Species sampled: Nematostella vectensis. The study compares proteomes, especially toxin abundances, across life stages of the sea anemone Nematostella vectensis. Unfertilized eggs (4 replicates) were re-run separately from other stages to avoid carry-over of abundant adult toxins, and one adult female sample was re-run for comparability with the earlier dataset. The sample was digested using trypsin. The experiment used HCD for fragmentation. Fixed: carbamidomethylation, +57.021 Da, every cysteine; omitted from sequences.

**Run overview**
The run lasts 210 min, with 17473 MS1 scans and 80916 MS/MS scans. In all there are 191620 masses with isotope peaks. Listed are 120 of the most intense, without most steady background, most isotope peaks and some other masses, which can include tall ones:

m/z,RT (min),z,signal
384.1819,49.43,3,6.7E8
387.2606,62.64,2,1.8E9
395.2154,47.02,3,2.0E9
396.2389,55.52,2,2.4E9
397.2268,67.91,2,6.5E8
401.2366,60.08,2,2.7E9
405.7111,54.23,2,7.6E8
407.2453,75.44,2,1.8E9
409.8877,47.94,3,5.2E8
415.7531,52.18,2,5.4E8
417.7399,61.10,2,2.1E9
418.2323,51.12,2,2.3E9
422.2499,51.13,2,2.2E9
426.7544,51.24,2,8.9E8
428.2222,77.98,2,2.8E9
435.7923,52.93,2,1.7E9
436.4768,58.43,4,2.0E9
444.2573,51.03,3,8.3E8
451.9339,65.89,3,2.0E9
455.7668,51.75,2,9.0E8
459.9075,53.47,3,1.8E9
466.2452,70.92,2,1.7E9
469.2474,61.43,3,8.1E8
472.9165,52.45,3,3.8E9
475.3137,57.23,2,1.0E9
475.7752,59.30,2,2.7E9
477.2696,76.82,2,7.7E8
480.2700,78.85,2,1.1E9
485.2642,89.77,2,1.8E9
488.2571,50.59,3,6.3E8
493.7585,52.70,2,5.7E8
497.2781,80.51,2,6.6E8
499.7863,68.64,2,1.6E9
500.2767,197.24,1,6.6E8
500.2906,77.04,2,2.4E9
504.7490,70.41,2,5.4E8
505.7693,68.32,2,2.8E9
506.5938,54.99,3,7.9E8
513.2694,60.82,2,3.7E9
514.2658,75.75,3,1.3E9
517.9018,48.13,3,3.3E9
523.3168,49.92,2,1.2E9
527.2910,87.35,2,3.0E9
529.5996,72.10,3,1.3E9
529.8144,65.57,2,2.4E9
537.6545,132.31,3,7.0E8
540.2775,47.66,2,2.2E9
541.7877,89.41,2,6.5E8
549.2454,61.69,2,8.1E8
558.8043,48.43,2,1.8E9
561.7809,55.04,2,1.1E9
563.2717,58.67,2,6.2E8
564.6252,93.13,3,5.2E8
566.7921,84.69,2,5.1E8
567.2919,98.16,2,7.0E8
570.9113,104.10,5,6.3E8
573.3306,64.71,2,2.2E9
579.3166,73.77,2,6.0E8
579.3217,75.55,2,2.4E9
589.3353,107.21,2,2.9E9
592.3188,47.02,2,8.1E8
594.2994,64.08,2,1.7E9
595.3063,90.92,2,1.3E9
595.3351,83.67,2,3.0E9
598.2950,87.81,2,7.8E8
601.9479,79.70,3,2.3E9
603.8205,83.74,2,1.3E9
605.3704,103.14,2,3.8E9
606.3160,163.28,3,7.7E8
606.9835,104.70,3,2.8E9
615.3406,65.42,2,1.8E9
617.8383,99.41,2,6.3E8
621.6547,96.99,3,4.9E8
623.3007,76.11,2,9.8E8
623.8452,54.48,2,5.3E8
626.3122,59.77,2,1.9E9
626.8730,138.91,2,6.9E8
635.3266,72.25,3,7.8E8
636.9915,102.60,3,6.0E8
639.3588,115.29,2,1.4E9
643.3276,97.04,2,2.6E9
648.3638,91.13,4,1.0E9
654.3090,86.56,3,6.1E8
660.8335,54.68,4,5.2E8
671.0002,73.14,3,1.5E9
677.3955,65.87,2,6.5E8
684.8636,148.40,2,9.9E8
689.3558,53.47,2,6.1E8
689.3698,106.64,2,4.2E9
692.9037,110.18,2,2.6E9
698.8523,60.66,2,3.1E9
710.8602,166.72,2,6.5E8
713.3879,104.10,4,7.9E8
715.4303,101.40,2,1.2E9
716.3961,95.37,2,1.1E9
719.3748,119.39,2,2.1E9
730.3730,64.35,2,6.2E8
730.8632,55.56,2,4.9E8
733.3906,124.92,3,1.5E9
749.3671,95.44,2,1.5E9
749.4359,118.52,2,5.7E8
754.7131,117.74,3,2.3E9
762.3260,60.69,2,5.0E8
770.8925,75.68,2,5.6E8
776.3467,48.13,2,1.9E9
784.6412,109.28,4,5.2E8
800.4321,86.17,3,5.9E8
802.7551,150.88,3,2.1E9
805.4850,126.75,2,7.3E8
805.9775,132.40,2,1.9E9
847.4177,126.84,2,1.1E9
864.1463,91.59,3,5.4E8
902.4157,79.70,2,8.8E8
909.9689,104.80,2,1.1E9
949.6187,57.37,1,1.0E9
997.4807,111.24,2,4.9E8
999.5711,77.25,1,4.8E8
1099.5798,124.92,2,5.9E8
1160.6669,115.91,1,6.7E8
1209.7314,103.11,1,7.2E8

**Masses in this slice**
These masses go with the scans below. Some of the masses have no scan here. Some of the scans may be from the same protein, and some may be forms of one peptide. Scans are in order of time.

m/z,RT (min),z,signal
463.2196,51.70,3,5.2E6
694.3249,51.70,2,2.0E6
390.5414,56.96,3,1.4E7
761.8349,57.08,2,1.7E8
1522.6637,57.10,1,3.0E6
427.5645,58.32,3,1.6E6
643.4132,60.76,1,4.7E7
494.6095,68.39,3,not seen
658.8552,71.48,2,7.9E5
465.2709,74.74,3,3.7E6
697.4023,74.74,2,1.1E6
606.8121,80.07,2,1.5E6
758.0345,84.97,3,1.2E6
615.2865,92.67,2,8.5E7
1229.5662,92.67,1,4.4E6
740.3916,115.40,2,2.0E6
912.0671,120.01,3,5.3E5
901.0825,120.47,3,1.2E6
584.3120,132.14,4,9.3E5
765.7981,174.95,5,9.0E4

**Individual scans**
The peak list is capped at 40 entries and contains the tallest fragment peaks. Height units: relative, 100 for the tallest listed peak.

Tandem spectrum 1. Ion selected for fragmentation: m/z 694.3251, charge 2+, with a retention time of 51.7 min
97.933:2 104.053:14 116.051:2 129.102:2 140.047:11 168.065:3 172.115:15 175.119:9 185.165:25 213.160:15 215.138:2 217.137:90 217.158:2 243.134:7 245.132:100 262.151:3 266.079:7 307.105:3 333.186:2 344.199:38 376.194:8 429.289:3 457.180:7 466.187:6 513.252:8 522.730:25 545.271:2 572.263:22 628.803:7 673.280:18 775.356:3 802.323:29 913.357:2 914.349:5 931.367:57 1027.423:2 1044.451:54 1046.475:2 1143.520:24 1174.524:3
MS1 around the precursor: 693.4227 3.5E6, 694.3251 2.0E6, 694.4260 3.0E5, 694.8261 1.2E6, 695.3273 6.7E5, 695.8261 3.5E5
Identified fragments: 175.12 [y1] | 262.15 [y2] | 376.19 [y3] | 513.25 [y4] | 673.28 [y5] | 802.32 [y6] | 931.37 [y7] | 466.19 [y7^2] | 1044.45 [y8] | 522.73 [y8^2] | 1143.52 [y9] | 572.26 [y9^2] | 628.80 [y10^2] | 245.13 [b2] | 344.20 [b3] | 913.36 [y7-18] | 914.35 [y7-17] | 457.18 [y7-18^2] | 1027.42 [y8-17] | 217.14 [a2] | 185.17 [LV-28 internal] | 213.16 [LV internal] | 215.14 [IE-28 internal] | 243.13 [IE internal] | 104.05 [Imm-M]
Call: MLVIEECHNSR
Certainty: confident
Source protein: T-complex protein 1 subunit epsilon (NEMVEDRAFT_v1g233945, A7RGP0)

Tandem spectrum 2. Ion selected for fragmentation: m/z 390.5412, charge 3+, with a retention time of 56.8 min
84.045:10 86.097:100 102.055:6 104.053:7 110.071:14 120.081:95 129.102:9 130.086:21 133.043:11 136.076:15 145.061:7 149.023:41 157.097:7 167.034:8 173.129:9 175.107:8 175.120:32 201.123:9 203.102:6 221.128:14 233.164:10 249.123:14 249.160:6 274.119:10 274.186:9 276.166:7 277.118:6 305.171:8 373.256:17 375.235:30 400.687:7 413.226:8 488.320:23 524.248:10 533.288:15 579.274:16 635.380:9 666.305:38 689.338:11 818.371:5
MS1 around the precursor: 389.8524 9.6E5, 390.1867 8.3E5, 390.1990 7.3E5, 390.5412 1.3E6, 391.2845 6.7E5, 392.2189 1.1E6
Identified fragments: 175.12 [y1] | 274.19 [y2] | 373.26 [y3] | 533.29 [y4] | 201.12 [b2] | 524.25 [b5] | 173.13 [a2] | 86.10 [Imm-L/I] | 110.07 [Imm-H] | 133.04 [Imm-C(cam)]
Call: SIHDALCVVR
Certainty: confident
Source protein: T-complex protein 1 subunit epsilon (NEMVEDRAFT_v1g233945, A7RGP0)

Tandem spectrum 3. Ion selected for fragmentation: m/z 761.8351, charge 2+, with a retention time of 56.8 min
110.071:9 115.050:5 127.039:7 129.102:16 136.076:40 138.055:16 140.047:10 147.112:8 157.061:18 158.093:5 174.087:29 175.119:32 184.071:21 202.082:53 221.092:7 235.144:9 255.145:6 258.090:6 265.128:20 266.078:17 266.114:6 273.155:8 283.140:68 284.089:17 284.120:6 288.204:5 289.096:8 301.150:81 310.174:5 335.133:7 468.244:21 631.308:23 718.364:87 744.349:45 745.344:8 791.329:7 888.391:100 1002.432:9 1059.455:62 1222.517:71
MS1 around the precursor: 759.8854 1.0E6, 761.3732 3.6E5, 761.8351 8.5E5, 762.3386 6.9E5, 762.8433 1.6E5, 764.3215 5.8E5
Identified fragments: 147.11 [y1] | 310.17 [y2] | 468.24 [y4] | 631.31 [y5] | 888.39 [y7] | 1002.43 [y8] | 1059.46 [y9] | 1222.52 [y10] | 202.08 [b2] | 301.15 [b3] | 129.10 [y1-18] | 184.07 [b2-18] | 283.14 [b3-18] | 284.12 [b3-17] | 174.09 [a2] | 273.16 [a3] | 221.09 [YG internal] | 258.09 [PC internal] | 335.13 [YGN internal] | 136.08 [Imm-Y]
Call: NSVYGNPCYGTYK
Certainty: confident
Source protein: a variant or close relative of SUEL-type lectin domain-containing protein (NEMVEDRAFT_v1g106614, A7S6H7)

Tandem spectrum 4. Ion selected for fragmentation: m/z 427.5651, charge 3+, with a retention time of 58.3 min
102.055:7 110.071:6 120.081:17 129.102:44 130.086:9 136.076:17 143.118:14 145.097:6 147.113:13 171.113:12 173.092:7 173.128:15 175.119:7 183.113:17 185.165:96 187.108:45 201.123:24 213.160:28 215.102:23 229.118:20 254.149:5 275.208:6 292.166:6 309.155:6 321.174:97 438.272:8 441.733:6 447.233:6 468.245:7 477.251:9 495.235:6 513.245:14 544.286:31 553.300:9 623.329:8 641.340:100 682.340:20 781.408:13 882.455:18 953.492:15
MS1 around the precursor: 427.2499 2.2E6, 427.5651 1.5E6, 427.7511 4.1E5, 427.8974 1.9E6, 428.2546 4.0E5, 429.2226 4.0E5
Identified fragments: 147.11 [y1] | 275.21 [y2] | 438.27 [y3] | 553.30 [y4] | 682.34 [y5] | 781.41 [y6] | 882.46 [y7] | 441.73 [y7^2] | 953.49 [y8] | 477.25 [y8^2] | 229.12 [b2] | 129.10 [y1-18] | 130.09 [y1-17] | 468.25 [y8-18^2] | 201.12 [a2] | 102.06 [Imm-E] | 136.08 [Imm-Y]
Call: LDVATVEDYKK
Certainty: probable
Source protein: T-complex protein 1 subunit epsilon (NEMVEDRAFT_v1g233945, A7RGP0)

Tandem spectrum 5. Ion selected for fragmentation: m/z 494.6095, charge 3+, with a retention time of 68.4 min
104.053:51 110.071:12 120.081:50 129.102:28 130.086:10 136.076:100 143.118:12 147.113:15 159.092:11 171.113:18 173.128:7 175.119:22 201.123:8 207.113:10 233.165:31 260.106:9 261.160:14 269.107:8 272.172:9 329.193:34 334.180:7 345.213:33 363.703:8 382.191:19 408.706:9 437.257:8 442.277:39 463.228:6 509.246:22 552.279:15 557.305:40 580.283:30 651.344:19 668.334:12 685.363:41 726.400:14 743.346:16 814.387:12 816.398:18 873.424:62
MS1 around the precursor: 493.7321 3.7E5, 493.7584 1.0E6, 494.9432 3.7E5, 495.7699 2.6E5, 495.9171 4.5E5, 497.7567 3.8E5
Identified fragments: 175.12 [y1] | 509.25 [y4] | 580.28 [y5] | 743.35 [y6] | 814.39 [y7] | 136.08 [Imm-Y]
Call: EKVIVVAYANYGR
Certainty: probable
Source protein: a variant or close relative of SUEL-type lectin domain-containing protein (NEMVEDRAFT_v1g106614, A7S6H7)
Probable co-eluting peptide: LGMQDLGPR (2+), giving 171.11 [b2] | 272.17 [y2] | 329.19 [y3] | 442.28 [y4] | 557.31 [y5] | 685.36 [y6] | 816.40 [y7] | 873.42 [y8]

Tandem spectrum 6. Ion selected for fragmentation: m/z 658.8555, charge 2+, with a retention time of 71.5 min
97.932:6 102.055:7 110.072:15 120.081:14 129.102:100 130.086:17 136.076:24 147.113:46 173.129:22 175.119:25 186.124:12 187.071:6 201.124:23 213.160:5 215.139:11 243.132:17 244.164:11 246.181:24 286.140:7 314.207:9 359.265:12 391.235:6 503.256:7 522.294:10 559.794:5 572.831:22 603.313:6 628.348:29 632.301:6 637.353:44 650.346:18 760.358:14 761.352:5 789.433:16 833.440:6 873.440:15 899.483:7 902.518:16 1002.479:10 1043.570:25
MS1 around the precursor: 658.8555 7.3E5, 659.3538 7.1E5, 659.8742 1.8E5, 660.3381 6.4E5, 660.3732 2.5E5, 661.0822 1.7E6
Identified fragments: 147.11 [y1] | 246.18 [y2] | 359.27 [y3] | 789.43 [y7] | 902.52 [y8] | 572.83 [y11^2] | 129.10 [y1-18] | 130.09 [y1-17] | 650.35 [precursor-17^2] | 314.21 [TVL internal] | 102.06 [Imm-E]
Call: (+43.01)-EGGKLDDTVLVK
Certainty: probable
Source protein: T-complex protein 1 subunit epsilon (NEMVEDRAFT_v1g233945, A7RGP0)

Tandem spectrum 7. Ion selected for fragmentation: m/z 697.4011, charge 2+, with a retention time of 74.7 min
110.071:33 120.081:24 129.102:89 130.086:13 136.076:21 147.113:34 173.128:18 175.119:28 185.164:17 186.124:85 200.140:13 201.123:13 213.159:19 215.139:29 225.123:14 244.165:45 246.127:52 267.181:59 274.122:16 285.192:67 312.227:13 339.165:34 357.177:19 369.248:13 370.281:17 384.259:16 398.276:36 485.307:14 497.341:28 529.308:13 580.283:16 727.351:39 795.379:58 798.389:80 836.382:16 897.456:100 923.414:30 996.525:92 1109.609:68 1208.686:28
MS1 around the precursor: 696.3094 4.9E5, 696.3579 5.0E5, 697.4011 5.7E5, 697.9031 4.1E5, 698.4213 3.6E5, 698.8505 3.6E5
Identified fragments: 175.12 [y1] | 580.28 [y5] | 727.35 [y6] | 798.39 [y7] | 897.46 [y8] | 996.53 [y9] | 1109.61 [y10] | 1208.69 [y11] | 186.12 [b2] | 285.19 [b3] | 398.28 [b4] | 497.34 [b5] | 267.18 [b3-18] | 370.28 [a4] | 185.16 [VI-28 internal] | 213.16 [VI internal] | 312.23 [VIV internal] | 120.08 [Imm-F] | 136.08 [Imm-Y]
Call: GKVIVVAFANYGR
Certainty: confident
Source protein: a variant or close relative of SUEL-type lectin domain-containing protein (NEMVEDRAFT_v1g106614, A7S6H7)

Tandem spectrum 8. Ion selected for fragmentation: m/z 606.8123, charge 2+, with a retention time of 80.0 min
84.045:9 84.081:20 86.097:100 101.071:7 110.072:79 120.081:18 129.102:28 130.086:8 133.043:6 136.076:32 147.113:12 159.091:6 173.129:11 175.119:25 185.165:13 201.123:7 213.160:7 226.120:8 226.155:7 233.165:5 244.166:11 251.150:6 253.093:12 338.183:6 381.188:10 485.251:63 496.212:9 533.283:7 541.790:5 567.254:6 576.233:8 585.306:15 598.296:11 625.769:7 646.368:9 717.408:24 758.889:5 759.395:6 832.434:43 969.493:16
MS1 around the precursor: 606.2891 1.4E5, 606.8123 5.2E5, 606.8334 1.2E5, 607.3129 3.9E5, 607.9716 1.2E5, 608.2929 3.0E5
Relative to scan 2, this peptide measures about 43.01 Da heavier. Recurring here: scan 2's y1 and y4. Moved by the same mass: scan 2's b5 to 567.25.
Identified fragments: 175.12 [y1] | 533.28 [y4] | 646.37 [y5] | 717.41 [y6] | 832.43 [y7] | 969.49 [y8] | 485.25 [y8^2] | 541.79 [y9^2] | 381.19 [b3] | 496.21 [b4] | 567.25 [b5] | 226.12 [b2-18] | 598.30 [precursor-17^2] | 251.15 [IH internal] | 253.09 [HD internal] | 86.10 [Imm-L/I] | 110.07 [Imm-H] | 133.04 [Imm-C(cam)]
Call: (+43.01)-SIHDALCVVR
Certainty: probable
Source protein: T-complex protein 1 subunit epsilon (NEMVEDRAFT_v1g233945, A7RGP0)

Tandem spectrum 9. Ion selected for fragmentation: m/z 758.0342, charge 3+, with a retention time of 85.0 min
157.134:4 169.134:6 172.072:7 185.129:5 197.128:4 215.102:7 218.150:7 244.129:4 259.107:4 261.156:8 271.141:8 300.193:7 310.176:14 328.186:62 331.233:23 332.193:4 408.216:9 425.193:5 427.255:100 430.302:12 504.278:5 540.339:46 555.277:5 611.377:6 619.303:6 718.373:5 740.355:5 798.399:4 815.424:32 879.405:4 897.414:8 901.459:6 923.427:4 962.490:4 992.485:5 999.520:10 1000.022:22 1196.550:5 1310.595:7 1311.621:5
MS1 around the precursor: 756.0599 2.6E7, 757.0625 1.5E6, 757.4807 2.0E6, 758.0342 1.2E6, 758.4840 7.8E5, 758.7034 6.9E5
Identified fragments: 261.16 [y2] | 504.28 [y4] | 619.30 [y5] | 718.37 [y6] | 815.42 [y7] | 408.22 [y7^2] | 962.49 [y8] | 923.43 [y16^2] | 185.13 [b2] | 427.26 [b4] | 897.41 [b8] | 1196.55 [b11] | 1310.60 [b12] | 244.13 [y2-17] | 798.40 [y7-17] | 879.41 [b8-18] | 992.49 [b9-18] | 157.13 [a2] | 169.13 [PV-28 internal] | 197.13 [PV internal] | 215.10 [VD internal] | 555.28 [PVDKD internal]
Call: IALEHMDSIADNFPVDKDNK
Certainty: confident
Source protein: T-complex protein 1 subunit epsilon (NEMVEDRAFT_v1g233945, A7RGP0)

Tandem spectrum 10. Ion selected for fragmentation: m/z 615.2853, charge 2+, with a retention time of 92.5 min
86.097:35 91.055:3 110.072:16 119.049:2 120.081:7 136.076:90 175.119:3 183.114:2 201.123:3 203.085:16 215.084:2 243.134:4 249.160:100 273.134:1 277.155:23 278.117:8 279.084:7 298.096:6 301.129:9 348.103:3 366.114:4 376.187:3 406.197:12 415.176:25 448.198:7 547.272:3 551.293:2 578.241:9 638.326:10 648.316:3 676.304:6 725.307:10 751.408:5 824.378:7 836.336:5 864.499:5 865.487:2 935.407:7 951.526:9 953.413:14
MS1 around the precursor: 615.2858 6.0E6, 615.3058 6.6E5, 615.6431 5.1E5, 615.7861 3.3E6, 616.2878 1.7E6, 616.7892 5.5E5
Identified fragments: 278.12 [y2] | 415.18 [y3] | 578.24 [y4] | 725.31 [y5] | 824.38 [y6] | 953.41 [y7] | 277.16 [b2] | 406.20 [b3] | 935.41 [y7-18] | 249.16 [a2] | 243.13 [IE internal] | 273.13 [YH-28 internal] | 298.10 [HC internal] | 301.13 [YH internal] | 376.19 [EVF internal] | 448.20 [FYH internal] | 86.10 [Imm-L/I] | 110.07 [Imm-H] | 120.08 [Imm-F] | 136.08 [Imm-Y]
Call: YIEVFYHCV
Certainty: confident
Source protein: a variant or close relative of SUEL-type lectin domain-containing protein (NEMVEDRAFT_v1g106614, A7S6H7)

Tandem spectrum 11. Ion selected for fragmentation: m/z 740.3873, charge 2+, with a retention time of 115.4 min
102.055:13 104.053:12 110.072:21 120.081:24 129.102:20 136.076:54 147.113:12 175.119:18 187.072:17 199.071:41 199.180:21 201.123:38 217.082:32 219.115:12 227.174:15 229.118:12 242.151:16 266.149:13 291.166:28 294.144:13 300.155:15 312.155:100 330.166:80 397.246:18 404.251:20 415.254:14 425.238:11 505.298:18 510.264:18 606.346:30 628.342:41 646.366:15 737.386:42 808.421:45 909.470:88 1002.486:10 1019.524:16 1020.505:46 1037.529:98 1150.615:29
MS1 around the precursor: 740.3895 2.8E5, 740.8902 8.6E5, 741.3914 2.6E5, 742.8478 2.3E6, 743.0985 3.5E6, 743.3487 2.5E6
Identified fragments: 147.11 [y1] | 291.17 [y3] | 404.25 [y4] | 505.30 [y5] | 606.35 [y6] | 737.39 [y7] | 808.42 [y8] | 909.47 [y9] | 1037.53 [y10] | 1150.62 [y11] | 217.08 [b2] | 330.17 [b3] | 129.10 [y1-18] | 1019.52 [y10-18] | 1020.51 [y10-17] | 510.26 [y10-18^2] | 199.07 [b2-18] | 312.16 [b3-18] | 425.24 [b4-18] | 102.06 [a1] | 199.18 [LI-28 internal] | 201.12 [SL internal] | 227.17 [LI internal] | 242.15 [IQ internal] | 104.05 [Imm-M]
Call: ESLIQTAMTTLGSK
Certainty: confident
Source protein: T-complex protein 1 subunit epsilon (NEMVEDRAFT_v1g233945, A7RGP0)

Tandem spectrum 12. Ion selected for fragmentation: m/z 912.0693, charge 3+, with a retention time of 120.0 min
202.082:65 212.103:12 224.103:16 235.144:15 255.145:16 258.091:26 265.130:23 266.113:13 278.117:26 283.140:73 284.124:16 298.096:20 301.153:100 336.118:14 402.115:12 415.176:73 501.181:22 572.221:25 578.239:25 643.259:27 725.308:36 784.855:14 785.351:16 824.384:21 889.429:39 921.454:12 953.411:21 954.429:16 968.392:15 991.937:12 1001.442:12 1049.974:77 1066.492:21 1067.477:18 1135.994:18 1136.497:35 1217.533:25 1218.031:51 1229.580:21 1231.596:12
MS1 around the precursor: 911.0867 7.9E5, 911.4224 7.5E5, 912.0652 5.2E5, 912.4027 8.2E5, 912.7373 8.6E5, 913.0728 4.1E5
Compared with scan 10, the neutral mass is about 1504.63 Da heavier. Shared peaks include scan 10's y2, y3, y4, y5, y6 and y7.
Identified fragments: 278.12 [y2] | 415.18 [y3] | 578.24 [y4] | 725.31 [y5] | 824.38 [y6] | 953.41 [y7] | 1066.49 [y8] | 1229.58 [y9] | 1001.44 [y15^2] | 1049.97 [y16^2] | 1135.99 [y18^2] | 1217.53 [y19^2] | 202.08 [b2] | 301.15 [b3] | 283.14 [b3-18] | 284.12 [b3-17] | 258.09 [PC internal] | 298.10 [HC internal] | 336.12 [YGD internal] | 1136.50 [y18^2 iso1] | 1218.03 [y19^2 iso1]
Call: NSVYGDPCYGTYKYIEVFYHCV
Certainty: confident
Source protein: a variant or close relative of SUEL-type lectin domain-containing protein (NEMVEDRAFT_v1g106614, A7S6H7)

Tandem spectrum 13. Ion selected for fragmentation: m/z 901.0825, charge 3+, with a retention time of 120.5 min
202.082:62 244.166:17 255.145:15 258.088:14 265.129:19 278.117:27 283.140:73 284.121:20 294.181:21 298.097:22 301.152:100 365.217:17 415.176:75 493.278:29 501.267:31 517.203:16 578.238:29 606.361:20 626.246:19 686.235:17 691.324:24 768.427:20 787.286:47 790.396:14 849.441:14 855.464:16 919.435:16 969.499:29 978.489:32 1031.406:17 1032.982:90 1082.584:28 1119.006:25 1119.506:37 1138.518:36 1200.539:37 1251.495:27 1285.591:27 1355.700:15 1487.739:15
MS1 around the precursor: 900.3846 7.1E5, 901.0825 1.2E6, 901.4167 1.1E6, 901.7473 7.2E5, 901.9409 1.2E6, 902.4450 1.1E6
Identified fragments: 278.12 [y2] | 415.18 [y3] | 578.24 [y4] | 691.32 [y5] | 790.40 [y6] | 919.44 [y7] | 1032.98 [y16^2] | 1119.01 [y18^2] | 1200.54 [y19^2] | 202.08 [b2] | 301.15 [b3] | 283.14 [b3-18] | 284.12 [b3-17] | 298.10 [HC internal] | 1119.51 [y18^2 iso1]
Call: NSVYGDPCYGTYKYIEVLYHCV with an M+1 precursor
Certainty: possible
Other possibilities: NSVYGN(+0.98)PCYGTYKYIEVLYHCV with an M+1 precursor (unlikely); NSVYGNPCYGTYKYIEVLYHCV with an M+2 precursor (unlikely)
Source protein: SUEL-type lectin domain-containing protein (NEMVEDRAFT_v1g106614, A7S6H7), if the peptide is right

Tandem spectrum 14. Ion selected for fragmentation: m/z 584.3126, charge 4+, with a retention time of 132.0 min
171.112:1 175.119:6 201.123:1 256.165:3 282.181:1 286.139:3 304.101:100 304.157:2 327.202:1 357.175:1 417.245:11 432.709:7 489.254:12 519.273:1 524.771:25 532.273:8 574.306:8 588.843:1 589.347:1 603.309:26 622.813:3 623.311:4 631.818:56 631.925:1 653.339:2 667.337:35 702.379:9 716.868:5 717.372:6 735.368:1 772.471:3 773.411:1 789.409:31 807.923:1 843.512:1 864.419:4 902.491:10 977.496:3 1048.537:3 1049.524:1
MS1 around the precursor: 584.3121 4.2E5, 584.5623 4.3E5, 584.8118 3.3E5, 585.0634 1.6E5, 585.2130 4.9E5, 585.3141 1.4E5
Identified fragments: 175.12 [y1] | 304.16 [y2] | 417.25 [y3] | 532.27 [y4] | 603.31 [y5] | 702.38 [y6] | 789.41 [y7] | 902.49 [y8] | 735.37 [b6] | 864.42 [b7] | 432.71 [b7^2] | 977.50 [b8] | 489.25 [b8^2] | 1048.54 [b9] | 524.77 [b9^2] | 574.31 [b10^2] | 631.82 [b11^2] | 667.34 [b12^2] | 716.87 [b13^2] | 773.41 [b14^2] | 622.81 [b11-18^2] | 623.31 [b11-17^2] | 807.92 [b15-18^2] | 171.11 [AV internal] | 201.12 [LS internal] | 282.18 [PLA internal] | 286.14 [AVD internal] | 357.18 [AVDA internal] | 717.37 [b13^2 iso1]
Call: CHRPLAEIAVDAVLSVADLER
Certainty: confident
Source protein: T-complex protein 1 subunit epsilon (NEMVEDRAFT_v1g233945, A7RGP0)

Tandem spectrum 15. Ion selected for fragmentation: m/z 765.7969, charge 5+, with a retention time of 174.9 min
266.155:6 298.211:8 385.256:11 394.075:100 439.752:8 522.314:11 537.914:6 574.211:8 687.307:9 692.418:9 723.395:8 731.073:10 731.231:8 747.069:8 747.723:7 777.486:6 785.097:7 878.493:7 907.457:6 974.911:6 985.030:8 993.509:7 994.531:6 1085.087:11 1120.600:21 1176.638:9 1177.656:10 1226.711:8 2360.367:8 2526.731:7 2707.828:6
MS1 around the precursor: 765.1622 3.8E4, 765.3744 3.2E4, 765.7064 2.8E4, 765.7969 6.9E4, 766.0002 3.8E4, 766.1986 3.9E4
Identified fragments: 385.26 [y3] | 522.31 [y4] | 692.42 [y6] | 878.49 [y7] | 439.75 [y7^2] | 993.51 [y8] | 1085.09 [y19^2] | 1120.60 [y20^2] | 785.10 [y21^3] | 574.21 [b5] | 687.31 [b6] | 298.21 [VVV internal]
Call: SQDNEIGDGTTGVVVLAGALLEHAEQ(+0.98)LLDWGIHPIR
Certainty: possible
Other possibilities: SQDNEIGDGTTGVVVLAGALLEHAEQLLDWGIHPIR with an M+1 precursor (unlikely)
Source protein: T-complex protein 1 subunit epsilon (NEMVEDRAFT_v1g233945, A7RGP0), if the peptide is right

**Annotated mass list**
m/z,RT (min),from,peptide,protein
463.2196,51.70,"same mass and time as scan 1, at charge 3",MLVIEECHNSR,T-complex protein 1 subunit epsilon (A7RGP0)
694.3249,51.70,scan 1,MLVIEECHNSR,T-complex protein 1 subunit epsilon (A7RGP0)
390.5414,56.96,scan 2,SIHDALCVVR,T-complex protein 1 subunit epsilon (A7RGP0)
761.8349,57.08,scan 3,NSVYGNPCYGTYK,a variant or close relative of SUEL-type lectin domain-containing protein (A7S6H7)
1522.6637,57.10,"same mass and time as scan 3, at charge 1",NSVYGNPCYGTYK,a variant or close relative of SUEL-type lectin domain-containing protein (A7S6H7)
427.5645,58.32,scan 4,LDVATVEDYKK,T-complex protein 1 subunit epsilon (A7RGP0)
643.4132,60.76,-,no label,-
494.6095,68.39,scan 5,EKVIVVAYANYGR,a variant or close relative of SUEL-type lectin domain-containing protein (A7S6H7)
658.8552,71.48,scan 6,(+43.01)-EGGKLDDTVLVK,T-complex protein 1 subunit epsilon (A7RGP0)
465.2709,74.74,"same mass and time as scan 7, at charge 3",GKVIVVAFANYGR,a variant or close relative of SUEL-type lectin domain-containing protein (A7S6H7)
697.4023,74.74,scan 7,GKVIVVAFANYGR,a variant or close relative of SUEL-type lectin domain-containing protein (A7S6H7)
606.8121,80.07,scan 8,(+43.01)-SIHDALCVVR,T-complex protein 1 subunit epsilon (A7RGP0)
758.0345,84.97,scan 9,IALEHMDSIADNFPVDKDNK,T-complex protein 1 subunit epsilon (A7RGP0)
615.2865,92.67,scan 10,YIEVFYHCV,a variant or close relative of SUEL-type lectin domain-containing protein (A7S6H7)
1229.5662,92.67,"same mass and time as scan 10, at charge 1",YIEVFYHCV,a variant or close relative of SUEL-type lectin domain-containing protein (A7S6H7)
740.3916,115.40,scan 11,ESLIQTAMTTLGSK,T-complex protein 1 subunit epsilon (A7RGP0)
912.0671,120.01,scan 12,NSVYGDPCYGTYKYIEVFYHCV,a variant or close relative of SUEL-type lectin domain-containing protein (A7S6H7)
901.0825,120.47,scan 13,NSVYGDPCYGTYKYIEVLYHCV with an M+1 precursor (uncertain),"SUEL-type lectin domain-containing protein (A7S6H7), if the peptide is right"
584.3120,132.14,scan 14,CHRPLAEIAVDAVLSVADLER,T-complex protein 1 subunit epsilon (A7RGP0)
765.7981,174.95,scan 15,SQDNEIGDGTTGVVVLAGALLEHAEQ(+0.98)LLDWGIHPIR (only a guess),"T-complex protein 1 subunit epsilon (A7RGP0), if the peptide is right"

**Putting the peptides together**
- Scans 1, 2, 4, 6, 8, 9, 11 and 14: 7 peptides of T-complex protein 1 subunit epsilon (NEMVEDRAFT_v1g233945, A7RGP0). These scans cover residues 149-182, 187-207, 221-232, 272-282, 377-387 and 407-416 of its 546 residues. Scan 15 may belong here too.
- Scans 3, 5, 7, 10 and 12: 5 peptides of SUEL-type lectin domain-containing protein (NEMVEDRAFT_v1g106614, A7S6H7) or of its close relatives. Scan 13 may belong here too.